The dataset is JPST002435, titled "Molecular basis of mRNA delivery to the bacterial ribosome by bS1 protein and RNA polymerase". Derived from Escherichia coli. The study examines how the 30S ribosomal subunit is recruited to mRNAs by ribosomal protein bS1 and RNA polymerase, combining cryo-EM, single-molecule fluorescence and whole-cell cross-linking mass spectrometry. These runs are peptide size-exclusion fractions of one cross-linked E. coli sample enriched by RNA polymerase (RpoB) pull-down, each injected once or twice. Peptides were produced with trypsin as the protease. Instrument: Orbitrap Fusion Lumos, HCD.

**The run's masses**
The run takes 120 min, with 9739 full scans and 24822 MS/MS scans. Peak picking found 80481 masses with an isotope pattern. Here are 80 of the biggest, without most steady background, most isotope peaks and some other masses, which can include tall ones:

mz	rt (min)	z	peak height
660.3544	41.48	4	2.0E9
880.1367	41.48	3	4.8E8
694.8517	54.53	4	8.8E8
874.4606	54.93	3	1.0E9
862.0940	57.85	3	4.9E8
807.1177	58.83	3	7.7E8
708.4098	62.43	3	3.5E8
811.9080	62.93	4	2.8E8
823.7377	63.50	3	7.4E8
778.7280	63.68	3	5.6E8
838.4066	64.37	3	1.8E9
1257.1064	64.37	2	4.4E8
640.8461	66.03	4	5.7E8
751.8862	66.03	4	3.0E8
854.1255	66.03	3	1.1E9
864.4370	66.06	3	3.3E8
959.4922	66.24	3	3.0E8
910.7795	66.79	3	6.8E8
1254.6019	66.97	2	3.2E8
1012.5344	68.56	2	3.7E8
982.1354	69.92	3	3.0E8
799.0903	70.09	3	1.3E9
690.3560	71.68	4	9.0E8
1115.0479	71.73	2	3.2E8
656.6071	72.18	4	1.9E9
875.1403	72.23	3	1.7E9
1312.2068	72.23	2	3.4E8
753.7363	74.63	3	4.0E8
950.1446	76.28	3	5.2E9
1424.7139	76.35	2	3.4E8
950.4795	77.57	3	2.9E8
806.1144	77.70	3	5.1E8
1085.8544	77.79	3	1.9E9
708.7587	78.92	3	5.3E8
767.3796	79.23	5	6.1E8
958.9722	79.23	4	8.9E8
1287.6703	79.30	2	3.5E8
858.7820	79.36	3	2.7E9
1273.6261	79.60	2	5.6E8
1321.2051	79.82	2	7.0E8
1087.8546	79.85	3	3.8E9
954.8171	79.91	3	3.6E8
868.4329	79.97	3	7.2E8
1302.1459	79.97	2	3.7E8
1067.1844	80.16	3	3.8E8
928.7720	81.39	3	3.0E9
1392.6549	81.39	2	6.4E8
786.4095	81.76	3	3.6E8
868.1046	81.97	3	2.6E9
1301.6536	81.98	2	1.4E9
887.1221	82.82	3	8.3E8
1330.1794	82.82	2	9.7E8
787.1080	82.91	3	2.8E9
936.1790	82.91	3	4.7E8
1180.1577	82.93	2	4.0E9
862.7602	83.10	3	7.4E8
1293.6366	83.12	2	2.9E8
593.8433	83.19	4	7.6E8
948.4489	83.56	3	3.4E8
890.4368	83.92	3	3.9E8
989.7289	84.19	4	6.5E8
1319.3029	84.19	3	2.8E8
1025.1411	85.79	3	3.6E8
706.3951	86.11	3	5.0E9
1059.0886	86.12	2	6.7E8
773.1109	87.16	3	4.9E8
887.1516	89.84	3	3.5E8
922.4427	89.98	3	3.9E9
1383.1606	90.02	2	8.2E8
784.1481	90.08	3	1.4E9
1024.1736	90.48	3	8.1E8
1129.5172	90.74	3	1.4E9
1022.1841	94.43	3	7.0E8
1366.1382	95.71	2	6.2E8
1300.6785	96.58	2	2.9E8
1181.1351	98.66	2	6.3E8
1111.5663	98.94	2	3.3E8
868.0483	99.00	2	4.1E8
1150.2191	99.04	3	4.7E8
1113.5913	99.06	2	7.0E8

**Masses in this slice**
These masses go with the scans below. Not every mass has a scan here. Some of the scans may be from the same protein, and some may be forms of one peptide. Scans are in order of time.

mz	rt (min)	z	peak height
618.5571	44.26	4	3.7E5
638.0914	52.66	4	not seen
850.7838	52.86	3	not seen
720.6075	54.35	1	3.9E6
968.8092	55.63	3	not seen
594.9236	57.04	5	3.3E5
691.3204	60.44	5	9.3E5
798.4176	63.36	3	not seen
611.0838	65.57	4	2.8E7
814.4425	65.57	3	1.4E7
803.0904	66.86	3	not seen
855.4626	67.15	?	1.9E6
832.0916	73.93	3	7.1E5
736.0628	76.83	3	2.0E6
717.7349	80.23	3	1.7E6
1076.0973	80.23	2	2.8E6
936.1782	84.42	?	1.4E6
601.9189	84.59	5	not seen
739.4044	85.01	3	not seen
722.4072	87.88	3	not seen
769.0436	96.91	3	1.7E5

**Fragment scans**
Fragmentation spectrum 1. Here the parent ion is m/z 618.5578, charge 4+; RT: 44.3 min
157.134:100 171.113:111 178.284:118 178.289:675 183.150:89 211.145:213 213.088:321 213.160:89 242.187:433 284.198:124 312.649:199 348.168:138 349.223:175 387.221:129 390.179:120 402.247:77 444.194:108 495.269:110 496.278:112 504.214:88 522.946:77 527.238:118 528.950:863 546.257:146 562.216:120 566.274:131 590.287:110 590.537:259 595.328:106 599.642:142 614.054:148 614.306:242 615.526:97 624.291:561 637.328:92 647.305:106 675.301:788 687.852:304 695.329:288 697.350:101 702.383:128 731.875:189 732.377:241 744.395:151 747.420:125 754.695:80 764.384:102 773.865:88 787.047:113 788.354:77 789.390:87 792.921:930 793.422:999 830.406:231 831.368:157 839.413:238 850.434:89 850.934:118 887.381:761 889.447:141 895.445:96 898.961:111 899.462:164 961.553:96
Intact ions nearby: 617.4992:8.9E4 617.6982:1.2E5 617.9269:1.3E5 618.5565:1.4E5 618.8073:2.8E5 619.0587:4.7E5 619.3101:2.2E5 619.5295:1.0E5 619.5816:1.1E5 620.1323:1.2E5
Peaks accounted for:
y14²⁺ isotope: 793.422
y14²⁺: 792.921
y14³⁺: 528.950
b6: 675.301
b8: 887.381
y5: 624.291
internal PD: 213.088
y12²⁺: 687.852
y6: 695.329
y21⁴⁺ isotope: 590.537
p-NH3⁴⁺: 614.306
b15²⁺: 839.413
b15-H2O²⁺: 830.406
b2: 211.145
y5²⁺: 312.649
y16²⁺ isotope: 899.462
y13²⁺: 744.395
p-H2O⁴⁺: 614.054
b5: 546.257
y16³⁺: 599.642
y6²⁺: 348.168
internal PYGDE: 562.216
y3: 390.179
y4: 527.238
y15²⁺ isotope: 850.934
internal VA: 171.113
y16²⁺: 898.961
y21⁴⁺: 590.287
a6: 647.305
y8: 895.445
y11²⁺: 637.328
a2: 183.150
y15²⁺: 850.434
Possible sequences:
  LPYGDEPDPITHLQTVAPHHAY (prob. 98%)
Source protein: Uncharacterized protein YjjI (yjjI, P37342)

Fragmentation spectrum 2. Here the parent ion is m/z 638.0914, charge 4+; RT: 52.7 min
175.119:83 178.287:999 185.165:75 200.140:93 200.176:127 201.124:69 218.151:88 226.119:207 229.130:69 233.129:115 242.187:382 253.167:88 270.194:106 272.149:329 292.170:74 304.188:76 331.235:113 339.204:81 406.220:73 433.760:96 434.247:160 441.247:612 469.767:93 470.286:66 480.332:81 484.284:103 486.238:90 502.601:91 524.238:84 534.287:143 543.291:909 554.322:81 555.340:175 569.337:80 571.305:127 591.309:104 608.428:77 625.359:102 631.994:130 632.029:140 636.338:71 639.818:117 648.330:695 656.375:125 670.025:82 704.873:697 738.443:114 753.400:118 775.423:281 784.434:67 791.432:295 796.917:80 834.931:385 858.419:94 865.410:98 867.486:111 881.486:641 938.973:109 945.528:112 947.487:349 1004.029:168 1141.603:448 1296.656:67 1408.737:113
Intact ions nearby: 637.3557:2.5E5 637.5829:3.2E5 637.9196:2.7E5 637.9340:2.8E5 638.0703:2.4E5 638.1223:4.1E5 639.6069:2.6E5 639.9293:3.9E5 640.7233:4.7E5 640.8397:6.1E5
Peaks accounted for:
y5: 543.291
b12²⁺: 704.873
b11²⁺: 648.330
y8: 881.486
y8²⁺: 441.247
y10: 1141.603
b14²⁺: 834.931
b16²⁺: 947.487
y5²⁺: 272.149
internal PQ: 226.119
b17²⁺: 1004.029
b7²⁺: 434.247
b9²⁺: 534.287
b16³⁺: 631.994
y10²⁺: 571.305
y6: 656.375
b13²⁺: 753.400
b11-NH3²⁺: 639.818
b6: 738.443
b12: 1408.737
b7: 867.486
b16-NH3²⁺: 938.973
b10²⁺: 591.309
b5: 625.359
b8²⁺: 469.767
b13³⁺: 502.601
internal PYPQ: 486.238
y1: 175.119
internal PQL: 339.204
b4: 554.322
internal PQLPAE: 636.338
y2-NH3: 229.130
y7: 784.434
Possible sequences:
  RHFLALEAENNLPYPQLPAEAR (prob. 99%)
Source protein: Uncharacterized protein YjjI (yjjI, P37342)

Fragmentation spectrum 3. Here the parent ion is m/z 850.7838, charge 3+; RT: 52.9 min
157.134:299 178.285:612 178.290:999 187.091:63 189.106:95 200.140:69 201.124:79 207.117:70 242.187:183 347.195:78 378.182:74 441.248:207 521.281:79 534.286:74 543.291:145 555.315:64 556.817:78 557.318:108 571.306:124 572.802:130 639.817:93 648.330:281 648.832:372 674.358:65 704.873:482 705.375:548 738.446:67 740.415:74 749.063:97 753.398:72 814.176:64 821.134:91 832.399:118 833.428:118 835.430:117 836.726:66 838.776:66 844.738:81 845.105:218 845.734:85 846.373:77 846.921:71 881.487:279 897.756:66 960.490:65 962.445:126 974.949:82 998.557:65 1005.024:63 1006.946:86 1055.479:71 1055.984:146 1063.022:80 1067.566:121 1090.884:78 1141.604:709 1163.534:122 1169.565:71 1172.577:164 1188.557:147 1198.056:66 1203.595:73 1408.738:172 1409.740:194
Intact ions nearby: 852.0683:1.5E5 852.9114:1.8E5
Peaks accounted for:
y10: 1141.604
b12²⁺ isotope: 705.375
b12²⁺: 704.873
b11²⁺ isotope: 648.832
b11²⁺: 648.330
y8: 881.487
y8²⁺: 441.248
b12 isotope: 1409.740
b12: 1408.738
y5: 543.291
y10²⁺: 571.306
b9: 1067.566
b11-NH3²⁺: 639.817
b9²⁺: 534.286
b13²⁺: 753.398
b6: 738.446
Possible sequences:
  RHFLALEAENNLPYPQLPAEAR at M+1 (prob. 90%)
Source protein: Uncharacterized protein YjjI (yjjI, P37342)

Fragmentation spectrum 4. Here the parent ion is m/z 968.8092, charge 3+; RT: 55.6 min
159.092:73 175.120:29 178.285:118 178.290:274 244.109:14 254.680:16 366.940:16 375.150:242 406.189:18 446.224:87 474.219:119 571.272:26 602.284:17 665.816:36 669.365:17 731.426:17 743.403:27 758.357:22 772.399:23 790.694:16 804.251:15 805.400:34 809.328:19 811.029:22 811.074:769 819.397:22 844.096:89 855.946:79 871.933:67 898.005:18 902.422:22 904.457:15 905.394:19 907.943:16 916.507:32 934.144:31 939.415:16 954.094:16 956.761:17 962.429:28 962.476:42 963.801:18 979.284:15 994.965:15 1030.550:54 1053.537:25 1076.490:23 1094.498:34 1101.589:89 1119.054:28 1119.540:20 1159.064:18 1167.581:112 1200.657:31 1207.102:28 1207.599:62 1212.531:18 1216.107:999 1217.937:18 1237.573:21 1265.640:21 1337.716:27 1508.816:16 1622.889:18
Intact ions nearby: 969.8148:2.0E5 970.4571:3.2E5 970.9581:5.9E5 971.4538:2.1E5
Peaks accounted for:
y23²⁺: 1216.107
b3: 375.150
b4: 474.219
y22²⁺: 1167.581
y24³⁺: 844.096
y10: 1101.589
a4: 446.224
W immonium: 159.092
y23-NH3²⁺: 1207.599
y9: 1030.550
y8: 916.507
y11: 1200.657
y1: 175.120
y23-H2O²⁺: 1207.102
y21²⁺: 1119.054
y12: 1337.716
b5: 571.272
y20²⁺: 1053.537
b17²⁺: 902.422
y24²⁺: 1265.640
y3: 406.189
y15: 1622.889
y22-NH3²⁺: 1159.064
y6: 731.426
y12²⁺: 669.365
b19²⁺: 994.965
y17-NH3²⁺: 904.457
internal GW: 244.109
Possible sequences:
  MGWVPPMGSHSDALTHVANGQIVIC[Carbamidomethyl]AR (prob. 99%)
Source protein: Recombination-associated protein RdgC (rdgC, Q8XEA1)

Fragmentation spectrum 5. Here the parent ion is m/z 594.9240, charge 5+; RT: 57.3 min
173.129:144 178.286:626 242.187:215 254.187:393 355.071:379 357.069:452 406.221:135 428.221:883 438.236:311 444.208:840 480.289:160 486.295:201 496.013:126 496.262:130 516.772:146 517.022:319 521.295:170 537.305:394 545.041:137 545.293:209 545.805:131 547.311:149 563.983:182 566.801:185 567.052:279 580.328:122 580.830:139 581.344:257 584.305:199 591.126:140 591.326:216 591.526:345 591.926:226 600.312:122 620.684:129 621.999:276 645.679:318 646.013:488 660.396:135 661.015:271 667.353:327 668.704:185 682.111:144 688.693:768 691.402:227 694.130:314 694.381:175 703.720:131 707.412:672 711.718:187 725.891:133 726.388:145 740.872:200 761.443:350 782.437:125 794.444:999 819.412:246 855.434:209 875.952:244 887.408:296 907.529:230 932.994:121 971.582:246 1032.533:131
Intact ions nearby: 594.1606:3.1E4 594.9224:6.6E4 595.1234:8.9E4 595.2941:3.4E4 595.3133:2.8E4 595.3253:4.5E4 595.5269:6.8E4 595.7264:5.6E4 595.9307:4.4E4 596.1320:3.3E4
Peaks accounted for:
y7: 761.443
p-H2O⁵⁺ isotope: 591.526
y9: 971.582
p-H2O⁵⁺: 591.326
b9-H2O²⁺: 545.293
y9²⁺: 486.295
y10-NH3²⁺: 521.295
y5: 547.311
y6: 660.396
Possible sequences:
  WHHSLLVPHDHPLTQ[Deamidated]ISPLTLESIAK (prob. 55%)
Source protein: HTH-type transcriptional regulator cbl (cbl, Q47083), if the peptide is right

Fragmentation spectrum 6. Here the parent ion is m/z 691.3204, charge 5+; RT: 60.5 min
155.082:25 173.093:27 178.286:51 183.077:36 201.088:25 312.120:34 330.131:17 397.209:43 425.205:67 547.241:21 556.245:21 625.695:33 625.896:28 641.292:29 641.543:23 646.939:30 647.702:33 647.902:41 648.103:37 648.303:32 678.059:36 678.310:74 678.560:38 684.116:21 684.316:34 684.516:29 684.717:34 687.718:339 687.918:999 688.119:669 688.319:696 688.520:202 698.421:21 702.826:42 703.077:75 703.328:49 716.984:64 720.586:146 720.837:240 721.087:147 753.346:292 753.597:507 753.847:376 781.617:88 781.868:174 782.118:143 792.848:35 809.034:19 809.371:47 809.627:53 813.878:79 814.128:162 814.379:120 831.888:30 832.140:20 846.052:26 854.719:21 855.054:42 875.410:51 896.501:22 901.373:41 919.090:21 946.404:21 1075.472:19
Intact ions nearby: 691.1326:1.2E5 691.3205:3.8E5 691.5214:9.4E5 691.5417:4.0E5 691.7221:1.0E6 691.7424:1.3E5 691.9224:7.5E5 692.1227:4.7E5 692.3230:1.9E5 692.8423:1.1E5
Peaks accounted for:
p-NH3⁵⁺: 687.918
p-NH3⁵⁺ 2nd isotope: 688.319
p-NH3⁵⁺ isotope: 688.119
p-H2O⁵⁺: 687.718
p-NH3⁵⁺ 3rd isotope: 688.520
b4-H2O: 425.205
y19³⁺: 716.984
y21³⁺ isotope: 809.371
y22³⁺ isotope: 855.054
y16²⁺: 901.373
b2-H2O: 183.077
y14²⁺: 792.848
b3-H2O: 312.120
y17³⁺: 646.939
a2: 173.093
b2: 201.088
b5-H2O: 556.245
y22³⁺: 854.719
y8: 946.404
y9²⁺: 547.241
y9-H2O: 1075.472
y21³⁺: 809.034
b3: 330.131
Possible sequences:
  EAEIMAVFHYIPLHGC[Carbamidomethyl]PAGEHFGEFHGEDR (prob. 90%)
Source protein: dTDP-4-amino-4,6-dideoxygalactose transaminase (wecE, P27833)

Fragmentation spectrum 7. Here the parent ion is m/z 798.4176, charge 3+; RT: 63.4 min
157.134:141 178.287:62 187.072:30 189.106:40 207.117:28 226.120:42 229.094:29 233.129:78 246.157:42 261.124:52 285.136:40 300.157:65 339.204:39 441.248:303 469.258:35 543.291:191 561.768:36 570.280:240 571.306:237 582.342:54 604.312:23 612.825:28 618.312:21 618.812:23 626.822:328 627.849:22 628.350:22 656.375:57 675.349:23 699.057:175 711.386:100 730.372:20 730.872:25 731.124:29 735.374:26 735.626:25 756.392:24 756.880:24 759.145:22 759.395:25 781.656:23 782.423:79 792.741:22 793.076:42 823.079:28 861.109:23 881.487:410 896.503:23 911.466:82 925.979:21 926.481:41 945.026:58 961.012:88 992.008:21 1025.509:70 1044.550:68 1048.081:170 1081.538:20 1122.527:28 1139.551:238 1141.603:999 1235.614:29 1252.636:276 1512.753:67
Relative to scan 2, the neutral mass is about 156.11 Da lighter. The peaks in common include that scan's y5, y6, y8, y8²⁺, y10 and y10²⁺. Moved by the same mass, divided by the ion's charge: scan 2's b5 to 469.258 (b4 here), b6 to 582.342 (b5 here), b7 to 711.386 (b6 here), b11²⁺ to 570.280 (b10²⁺ here), b12 to 1252.636 (b11 here).
Peaks accounted for:
y10: 1141.603
y8: 881.487
b11²⁺: 626.822
y8²⁺: 441.248
b11: 1252.636
b10²⁺: 570.280
b10: 1139.551
y10²⁺: 571.306
y5: 543.291
b6: 711.386
b8: 911.466
b7: 782.423
internal PY-CO: 233.129
b9: 1025.509
y9: 1044.550
b13: 1512.753
y6: 656.375
b5: 582.342
internal PY: 261.124
p-NH3³⁺ isotope: 793.076
y2: 246.157
internal PQ: 226.120
b16²⁺ isotope: 926.481
b2: 285.136
internal PQL: 339.204
b10-NH3²⁺: 561.768
b4: 469.258
b11-NH3: 1235.614
internal NN: 229.094
b10-NH3: 1122.527
b13²⁺: 756.880
b12²⁺: 675.349
b11-NH3²⁺ isotope: 618.812
y11²⁺ isotope: 628.350
p-NH3³⁺: 792.741
y11²⁺: 627.849
b16²⁺: 925.979
b11-NH3²⁺: 618.312
Possible sequences:
  HFLALEAENNLPYPQLPAEAR (prob. 99%)
Source protein: Uncharacterized protein YjjI (yjjI, P37342)

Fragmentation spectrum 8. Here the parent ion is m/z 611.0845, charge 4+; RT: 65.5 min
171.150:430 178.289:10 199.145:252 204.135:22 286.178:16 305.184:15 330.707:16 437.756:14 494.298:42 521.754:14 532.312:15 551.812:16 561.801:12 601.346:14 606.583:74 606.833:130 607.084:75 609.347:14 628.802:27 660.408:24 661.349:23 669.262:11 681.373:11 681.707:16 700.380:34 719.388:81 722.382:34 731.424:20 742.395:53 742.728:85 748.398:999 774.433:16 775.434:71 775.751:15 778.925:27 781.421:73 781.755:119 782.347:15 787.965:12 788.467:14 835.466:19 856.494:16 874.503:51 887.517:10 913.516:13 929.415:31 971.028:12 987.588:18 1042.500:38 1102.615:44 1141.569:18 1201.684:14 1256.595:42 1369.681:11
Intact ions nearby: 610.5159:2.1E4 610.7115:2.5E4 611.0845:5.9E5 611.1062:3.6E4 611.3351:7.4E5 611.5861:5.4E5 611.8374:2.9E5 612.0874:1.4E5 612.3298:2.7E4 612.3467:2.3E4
Peaks accounted for:
y21³⁺: 748.398
a2: 171.150
b2: 199.145
p-NH3⁴⁺: 606.833
y22³⁺ isotope: 781.755
y20³⁺: 719.388
p-NH3⁴⁺ isotope: 607.084
p-H2O⁴⁺: 606.583
y22³⁺: 781.421
y7: 775.434
y8: 874.503
y10: 1102.615
y9²⁺: 494.298
y19³⁺: 700.380
y6: 660.408
b13-H2O²⁺: 661.349
y2: 204.135
y13²⁺: 731.424
y9: 987.588
y15²⁺: 856.494
y6²⁺: 330.707
y18³⁺ isotope: 681.707
y10²⁺: 551.812
b3: 286.178
y5: 532.312
y3: 305.184
y8²⁺: 437.756
y11: 1201.684
y14²⁺ isotope: 788.467
y11²⁺: 601.346
y16³⁺: 609.347
y16²⁺: 913.516
y14²⁺: 787.965
y17²⁺: 971.028
y18³⁺: 681.373
Possible sequences:
  VVSGGTDNHLFLVDLVDKNLTGK (prob. 99%)
Source protein: Serine hydroxymethyltransferase (glyA, Q8XA55)

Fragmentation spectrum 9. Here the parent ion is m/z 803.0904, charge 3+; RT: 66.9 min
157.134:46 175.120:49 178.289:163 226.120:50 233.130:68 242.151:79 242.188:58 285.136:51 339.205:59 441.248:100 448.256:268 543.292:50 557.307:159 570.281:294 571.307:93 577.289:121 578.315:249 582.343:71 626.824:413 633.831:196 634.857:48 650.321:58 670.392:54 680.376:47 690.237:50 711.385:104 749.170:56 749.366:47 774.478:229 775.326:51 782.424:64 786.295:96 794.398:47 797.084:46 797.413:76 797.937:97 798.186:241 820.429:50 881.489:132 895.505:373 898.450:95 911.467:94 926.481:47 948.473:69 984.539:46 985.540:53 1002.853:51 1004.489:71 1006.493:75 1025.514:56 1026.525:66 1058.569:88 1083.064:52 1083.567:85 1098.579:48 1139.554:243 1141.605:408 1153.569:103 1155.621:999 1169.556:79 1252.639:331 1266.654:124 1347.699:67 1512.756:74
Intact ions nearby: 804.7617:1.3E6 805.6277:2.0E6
Compared with scan 7, this peptide measures about 14.02 Da heavier. Recurring here: scan 7's b7, b8, b9, b10, b10²⁺, b11, b11²⁺ and b13. Shifted by that mass, divided by the ion's charge: scan 7's y5 to 557.307, y6 to 670.392, y8 to 895.505, y8²⁺ to 448.256, y9 to 1058.569.
Peaks accounted for:
y10: 1155.621
b11²⁺: 626.824
y8: 895.505
b11: 1252.639
b10²⁺: 570.281
y8²⁺: 448.256
y10²⁺: 578.315
b10: 1139.554
y5: 557.307
b6: 711.385
b8: 911.467
y9: 1058.569
internal QL: 242.151
p-NH3³⁺: 797.413
b13: 1512.756
b5: 582.343
b9 isotope: 1026.525
b7: 782.424
internal PQL: 339.205
b9: 1025.514
y6: 670.392
b2: 285.136
internal PQ: 226.120
y1: 175.120
y11²⁺: 634.857
p-H2O³⁺: 797.084
Possible sequences:
  HFLALEAENNLPYPQLPAE[Methyl]AR (prob. 85%)
Source protein: Uncharacterized protein YjjI (yjjI, P37342)

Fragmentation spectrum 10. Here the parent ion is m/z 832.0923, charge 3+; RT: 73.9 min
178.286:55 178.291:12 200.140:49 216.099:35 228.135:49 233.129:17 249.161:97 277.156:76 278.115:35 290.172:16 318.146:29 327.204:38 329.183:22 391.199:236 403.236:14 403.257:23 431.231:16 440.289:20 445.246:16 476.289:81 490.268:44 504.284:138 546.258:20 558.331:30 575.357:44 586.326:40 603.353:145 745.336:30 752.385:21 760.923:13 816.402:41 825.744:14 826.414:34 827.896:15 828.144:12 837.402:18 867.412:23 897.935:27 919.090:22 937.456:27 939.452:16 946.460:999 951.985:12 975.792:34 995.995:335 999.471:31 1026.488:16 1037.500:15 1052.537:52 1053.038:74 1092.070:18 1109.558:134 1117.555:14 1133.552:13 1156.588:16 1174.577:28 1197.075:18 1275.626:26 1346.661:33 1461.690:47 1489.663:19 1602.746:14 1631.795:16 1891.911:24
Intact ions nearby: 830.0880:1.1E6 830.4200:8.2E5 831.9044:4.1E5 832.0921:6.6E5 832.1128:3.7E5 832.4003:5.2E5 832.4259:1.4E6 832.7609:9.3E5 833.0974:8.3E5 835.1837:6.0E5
Peaks accounted for:
y17²⁺: 946.460
y18²⁺: 995.995
b3: 391.199
b5: 603.353
b4: 504.284
y20²⁺: 1109.558
a2: 249.161
a4: 476.289
b2: 277.156
y19²⁺ isotope: 1053.038
y19²⁺: 1052.537
internal NI-CO: 200.140
internal NI: 228.135
y13: 1461.690
a5: 575.357
internal YNIV: 490.268
y15²⁺: 816.402
b5-NH3: 586.326
internal NIV: 327.204
internal YN: 278.115
p-NH3³⁺: 826.414
y12: 1346.661
internal PYG: 318.146
y10: 1174.577
y16²⁺: 897.935
y17-H2O²⁺: 937.456
y11: 1275.626
y17: 1891.911
y3: 403.257
y7: 867.412
y6: 752.385
internal PYGID: 546.258
internal PYGI: 431.231
y15: 1631.795
y2: 290.172
b19-H2O²⁺: 1037.500
y9: 1117.555
Possible sequences:
  LYNIVPYGIDATGHIDYADLE[Methyl]K (prob. 90%)
Source protein: Serine hydroxymethyltransferase (glyA, Q8XA55)

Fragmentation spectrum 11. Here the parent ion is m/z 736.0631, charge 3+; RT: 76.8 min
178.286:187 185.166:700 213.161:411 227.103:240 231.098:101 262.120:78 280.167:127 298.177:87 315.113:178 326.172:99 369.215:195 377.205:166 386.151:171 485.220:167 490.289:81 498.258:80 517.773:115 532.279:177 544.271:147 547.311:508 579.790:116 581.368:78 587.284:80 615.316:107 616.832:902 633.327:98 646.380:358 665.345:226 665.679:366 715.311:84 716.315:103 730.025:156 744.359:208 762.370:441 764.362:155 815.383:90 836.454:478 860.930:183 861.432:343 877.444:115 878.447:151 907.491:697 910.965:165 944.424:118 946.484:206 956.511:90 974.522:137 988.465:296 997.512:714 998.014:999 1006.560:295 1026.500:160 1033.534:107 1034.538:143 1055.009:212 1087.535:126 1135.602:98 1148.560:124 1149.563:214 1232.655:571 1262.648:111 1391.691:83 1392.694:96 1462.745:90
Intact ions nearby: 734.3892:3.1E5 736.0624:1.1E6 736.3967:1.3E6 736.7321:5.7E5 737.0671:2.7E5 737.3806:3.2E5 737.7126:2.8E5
Peaks accounted for:
y18²⁺ isotope: 998.014
y11²⁺: 616.832
y18²⁺: 997.512
a2: 185.166
y8: 907.491
y11: 1232.655
y5: 547.311
y7: 836.454
b2: 213.161
y18³⁺ isotope: 665.679
y6: 646.380
y9: 1006.560
internal EP: 227.103
y18³⁺: 665.345
internal PSIA: 369.215
internal PSIAY: 532.279
y3: 377.205
b9: 974.522
internal IPS-H2O: 280.167
internal TE: 231.098
internal PEV: 326.172
y10: 1135.602
internal PSIAYT: 633.327
y13: 1462.745
b9-H2O: 956.511
internal IPS: 298.177
y4: 490.289
internal PEVAW[Trp->Kynurenin]: 587.284
internal AW[Trp->Kynurenin]: 262.120
b6: 581.368
Possible sequences:
  VIPSIAYTEPEVAW[Trp->Kynurenin]VGLTEK (prob. 90%)
Source protein: Dihydrolipoyl dehydrogenase (lpdA, P0A9P2)

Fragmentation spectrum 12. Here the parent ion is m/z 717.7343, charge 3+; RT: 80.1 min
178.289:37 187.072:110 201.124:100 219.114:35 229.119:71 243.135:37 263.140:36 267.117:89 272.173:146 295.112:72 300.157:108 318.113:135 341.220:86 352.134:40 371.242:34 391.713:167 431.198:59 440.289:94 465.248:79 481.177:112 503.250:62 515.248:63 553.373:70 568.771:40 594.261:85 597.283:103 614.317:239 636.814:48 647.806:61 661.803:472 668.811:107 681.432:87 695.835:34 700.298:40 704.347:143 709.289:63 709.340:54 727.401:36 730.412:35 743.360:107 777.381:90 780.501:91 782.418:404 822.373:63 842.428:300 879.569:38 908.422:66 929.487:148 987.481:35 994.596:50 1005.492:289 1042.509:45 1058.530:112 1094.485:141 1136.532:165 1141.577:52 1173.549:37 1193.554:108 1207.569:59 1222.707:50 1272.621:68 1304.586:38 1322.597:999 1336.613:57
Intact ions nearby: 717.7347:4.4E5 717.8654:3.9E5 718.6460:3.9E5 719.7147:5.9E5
Peaks accounted for:
y7: 782.418
y7²⁺: 391.713
y8: 929.487
y2: 272.173
y9: 1058.530
b4: 440.289
b8: 780.501
b7: 681.432
b3: 341.220
y8²⁺: 465.248
b5: 553.373
y11: 1272.621
b12: 1222.707
b10: 994.596
y11²⁺: 636.814
b9: 879.569
y3: 371.242
Possible sequences:
  IVQVIGAVVDVEFPQDAVPR (prob. 99%)
Source protein: ATP synthase subunit beta (atpD, P0ABB6)

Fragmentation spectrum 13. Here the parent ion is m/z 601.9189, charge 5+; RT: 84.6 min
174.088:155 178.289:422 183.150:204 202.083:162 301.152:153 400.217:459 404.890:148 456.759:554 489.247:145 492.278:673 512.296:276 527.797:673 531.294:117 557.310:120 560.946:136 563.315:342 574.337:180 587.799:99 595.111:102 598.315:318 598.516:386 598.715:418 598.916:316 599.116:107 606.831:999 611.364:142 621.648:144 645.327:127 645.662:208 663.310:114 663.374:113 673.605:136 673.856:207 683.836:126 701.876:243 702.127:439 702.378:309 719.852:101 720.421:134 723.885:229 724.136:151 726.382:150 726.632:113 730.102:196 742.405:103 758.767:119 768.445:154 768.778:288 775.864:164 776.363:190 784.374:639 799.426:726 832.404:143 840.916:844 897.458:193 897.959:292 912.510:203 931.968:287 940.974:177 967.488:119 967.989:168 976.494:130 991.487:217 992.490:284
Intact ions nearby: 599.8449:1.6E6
Peaks accounted for:
y12²⁺: 606.831
b15²⁺: 840.916
y7: 799.426
y9²⁺: 492.278
y10²⁺: 527.797
b14²⁺: 784.374
y8²⁺: 456.759
y7²⁺: 400.217
p-NH3⁵⁺ isotope: 598.715
p-NH3⁵⁺: 598.516
y11²⁺: 563.315
p-H2O⁵⁺: 598.315
p-NH3⁵⁺ 2nd isotope: 598.916
b16²⁺ isotope: 897.959
b17-H2O²⁺: 931.968
y4: 512.296
y8: 912.510
b16²⁺: 897.458
b14-NH3²⁺ isotope: 776.363
b17²⁺: 940.974
b18-H2O²⁺ isotope: 967.989
b14-NH3²⁺: 775.864
b2: 202.083
a2: 174.088
internal SAAA: 301.152
y12³⁺: 404.890
b15-NH3²⁺: 832.404
y5: 611.364
b15³⁺: 560.946
b18²⁺: 976.494
b18-H2O²⁺: 967.488
b12²⁺: 663.310
y13²⁺: 663.374
p-NH3⁵⁺ 3rd isotope: 599.116
y6: 742.405
b13²⁺: 719.852
Possible sequences:
  NSLDSVSDRDHVLELLSAAAIGMVHLSR (prob. 99%)
Source protein: Argininosuccinate lyase (argH, P11447)

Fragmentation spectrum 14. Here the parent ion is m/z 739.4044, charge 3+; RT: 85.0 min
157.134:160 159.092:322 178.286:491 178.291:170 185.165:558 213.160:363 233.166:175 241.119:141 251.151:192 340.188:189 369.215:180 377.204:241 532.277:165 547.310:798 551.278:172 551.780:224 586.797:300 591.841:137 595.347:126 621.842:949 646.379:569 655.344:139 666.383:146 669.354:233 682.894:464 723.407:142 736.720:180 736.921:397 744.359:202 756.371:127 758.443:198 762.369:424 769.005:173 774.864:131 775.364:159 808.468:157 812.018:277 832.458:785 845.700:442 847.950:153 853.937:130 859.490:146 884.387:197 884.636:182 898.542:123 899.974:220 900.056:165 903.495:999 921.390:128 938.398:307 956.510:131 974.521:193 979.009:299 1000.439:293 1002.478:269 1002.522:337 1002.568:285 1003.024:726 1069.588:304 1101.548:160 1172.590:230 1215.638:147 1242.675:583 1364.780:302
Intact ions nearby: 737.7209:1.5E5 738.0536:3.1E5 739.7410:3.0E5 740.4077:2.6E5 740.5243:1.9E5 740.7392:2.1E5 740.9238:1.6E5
Peaks accounted for:
y8: 903.495
y11²⁺: 621.842
y5: 547.310
y7: 832.458
y18²⁺ isotope: 1003.024
y11: 1242.675
y6: 646.379
a2: 185.165
b2: 213.160
y18²⁺: 1002.522
W immonium: 159.092
y9: 1002.568
y3: 377.204
b9: 974.521
internal PE[Methyl]V: 340.188
internal PSIA: 369.215
internal PSIAY: 532.277
b9-H2O: 956.510
y15²⁺: 853.937
Possible sequences:
  VIPSIAYTEPE[Methyl]VAWVGLTEK (prob. 40%)
Source protein: Dihydrolipoyl dehydrogenase (lpdA, P0A9P2), if the peptide is right

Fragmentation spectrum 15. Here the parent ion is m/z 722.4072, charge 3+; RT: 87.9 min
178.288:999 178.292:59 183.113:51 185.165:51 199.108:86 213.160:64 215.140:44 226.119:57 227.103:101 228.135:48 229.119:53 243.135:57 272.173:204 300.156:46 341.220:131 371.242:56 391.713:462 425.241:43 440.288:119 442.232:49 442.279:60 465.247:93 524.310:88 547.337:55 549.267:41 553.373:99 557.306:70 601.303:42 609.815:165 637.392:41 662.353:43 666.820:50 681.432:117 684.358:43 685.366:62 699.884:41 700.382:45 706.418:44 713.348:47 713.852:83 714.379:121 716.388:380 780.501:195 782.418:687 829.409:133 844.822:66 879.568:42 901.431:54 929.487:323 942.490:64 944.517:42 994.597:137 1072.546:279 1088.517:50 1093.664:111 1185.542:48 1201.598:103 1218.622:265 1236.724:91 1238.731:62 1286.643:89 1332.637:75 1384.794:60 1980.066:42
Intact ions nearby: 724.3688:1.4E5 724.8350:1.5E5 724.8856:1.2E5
Against scan 12, this peptide measures about 14.02 Da heavier. Shared peaks include that scan's b9, b10, y2, y3, y7, y7²⁺, y8 and y8²⁺. Shifted by that mass: scan 12's b12 to 1236.724, y9 to 1072.546, y11 to 1286.643.
Peaks accounted for:
y7: 782.418
y7²⁺: 391.713
y8: 929.487
y9: 1072.546
y2: 272.173
b8: 780.501
b10: 994.597
b3: 341.220
b4: 440.288
b7: 681.432
b11: 1093.664
b5: 553.373
y8²⁺: 465.247
b12: 1236.724
y11: 1286.643
y5: 557.306
b2: 213.160
y6: 685.366
y4: 442.279
internal PQ: 226.119
internal VE[Methyl]: 243.135
y3: 371.242
a2: 185.165
internal VQ: 228.135
internal VE[Methyl]-CO: 215.140
y12-H2O²⁺: 684.358
b9: 879.568
Possible sequences:
  IVQVIGAVVDVE[Methyl]FPQDAVPR (prob. 90%)
Source protein: ATP synthase subunit beta (atpD, P0ABB6)

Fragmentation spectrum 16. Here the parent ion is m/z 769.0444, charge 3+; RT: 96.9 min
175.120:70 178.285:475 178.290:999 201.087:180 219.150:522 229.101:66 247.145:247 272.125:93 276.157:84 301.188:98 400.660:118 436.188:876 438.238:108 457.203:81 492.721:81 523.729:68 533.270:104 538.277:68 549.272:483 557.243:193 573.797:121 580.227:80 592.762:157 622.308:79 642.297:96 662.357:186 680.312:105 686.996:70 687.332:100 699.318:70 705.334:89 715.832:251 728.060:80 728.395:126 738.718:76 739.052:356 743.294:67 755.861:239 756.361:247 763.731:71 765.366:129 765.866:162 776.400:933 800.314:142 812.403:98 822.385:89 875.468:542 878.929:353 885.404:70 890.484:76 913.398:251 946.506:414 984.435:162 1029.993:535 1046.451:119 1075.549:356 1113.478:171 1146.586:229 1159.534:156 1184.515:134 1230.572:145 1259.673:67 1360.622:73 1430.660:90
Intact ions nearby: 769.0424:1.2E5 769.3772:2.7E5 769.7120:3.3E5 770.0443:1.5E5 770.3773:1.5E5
Peaks accounted for:
y6: 776.400
y3: 436.188
y7: 875.468
y18²⁺: 1029.993
a2: 219.150
y4: 549.272
y8: 946.506
y9: 1075.549
b2: 247.145
y10: 1146.586
y5: 662.357
internal AE: 201.087
b10: 1159.534
b11: 1230.572
y10²⁺: 573.797
b9: 1046.451
y7²⁺: 438.238
y18³⁺ isotope: 687.332
internal AEA: 272.125
b13: 1430.660
y2: 276.157
internal PMFGM[Oxidation]: 580.227
b5: 622.308
y18³⁺: 686.996
y9²⁺: 538.277
y11: 1259.673
internal PMFGM[Oxidation]Y: 743.294
internal PM: 229.101
Possible sequences:
  FVPMFGM[Oxidation]YGLAEAVNLLC[Carbamidomethyl]EK (prob. 90%)
  FVPM[Oxidation]FGMYGLAEAVNLLC[Carbamidomethyl]EK (prob. 10%)
The peaks do not settle the modification site.
Source protein: Uncharacterized protein YjjI (yjjI, P37342)

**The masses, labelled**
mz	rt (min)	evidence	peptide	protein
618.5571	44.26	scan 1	LPYGDEPDPITHLQTVAPHHAY	yjjI
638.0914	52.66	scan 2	RHFLALEAENNLPYPQLPAEAR	yjjI
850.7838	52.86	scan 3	RHFLALEAENNLPYPQLPAEAR at M+1	yjjI
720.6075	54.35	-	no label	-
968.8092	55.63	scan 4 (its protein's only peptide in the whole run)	MGWVPPMGSHSDALTHVANGQIVIC[Carbamidomethyl]AR	rdgC (rests on one peptide)
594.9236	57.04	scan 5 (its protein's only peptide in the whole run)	WHHSLLVPHDHPLTQ[Deamidated]ISPLTLESIAK (uncertain)	cbl, if the peptide is right (rests on one peptide)
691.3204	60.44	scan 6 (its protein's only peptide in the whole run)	EAEIMAVFHYIPLHGC[Carbamidomethyl]PAGEHFGEFHGEDR	wecE (rests on one peptide)
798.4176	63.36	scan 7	HFLALEAENNLPYPQLPAEAR	yjjI
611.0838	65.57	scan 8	VVSGGTDNHLFLVDLVDKNLTGK	glyA
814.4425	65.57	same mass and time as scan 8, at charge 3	VVSGGTDNHLFLVDLVDKNLTGK	glyA
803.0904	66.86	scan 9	HFLALEAENNLPYPQLPAE[Methyl]AR	yjjI
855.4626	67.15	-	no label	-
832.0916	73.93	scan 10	LYNIVPYGIDATGHIDYADLE[Methyl]K	glyA
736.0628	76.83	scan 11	VIPSIAYTEPEVAW[Trp->Kynurenin]VGLTEK	lpdA
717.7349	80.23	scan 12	IVQVIGAVVDVEFPQDAVPR	atpD
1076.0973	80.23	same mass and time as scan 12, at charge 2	IVQVIGAVVDVEFPQDAVPR	atpD
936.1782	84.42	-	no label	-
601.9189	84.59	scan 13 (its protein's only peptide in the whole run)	NSLDSVSDRDHVLELLSAAAIGMVHLSR	argH (rests on one peptide)
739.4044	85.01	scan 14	VIPSIAYTEPE[Methyl]VAWVGLTEK (only a guess)	lpdA, if the peptide is right
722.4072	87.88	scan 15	IVQVIGAVVDVE[Methyl]FPQDAVPR	atpD
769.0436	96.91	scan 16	FVPMFGM[Oxidation]YGLAEAVNLLC[Carbamidomethyl]EK (site uncertain)	yjjI

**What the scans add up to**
- Scans 1, 2, 3, 7, 9 and 16: 4 peptides of Uncharacterized protein YjjI (yjjI, P37342). These scans cover residues 28-49, 313-332 and 393-414 of its 516 residues.
- Scans 8 and 10: 2 peptides of Serine hydroxymethyltransferase (glyA, Q8XA55). These scans cover residues 139-160 and 309-331 of its 417 residues.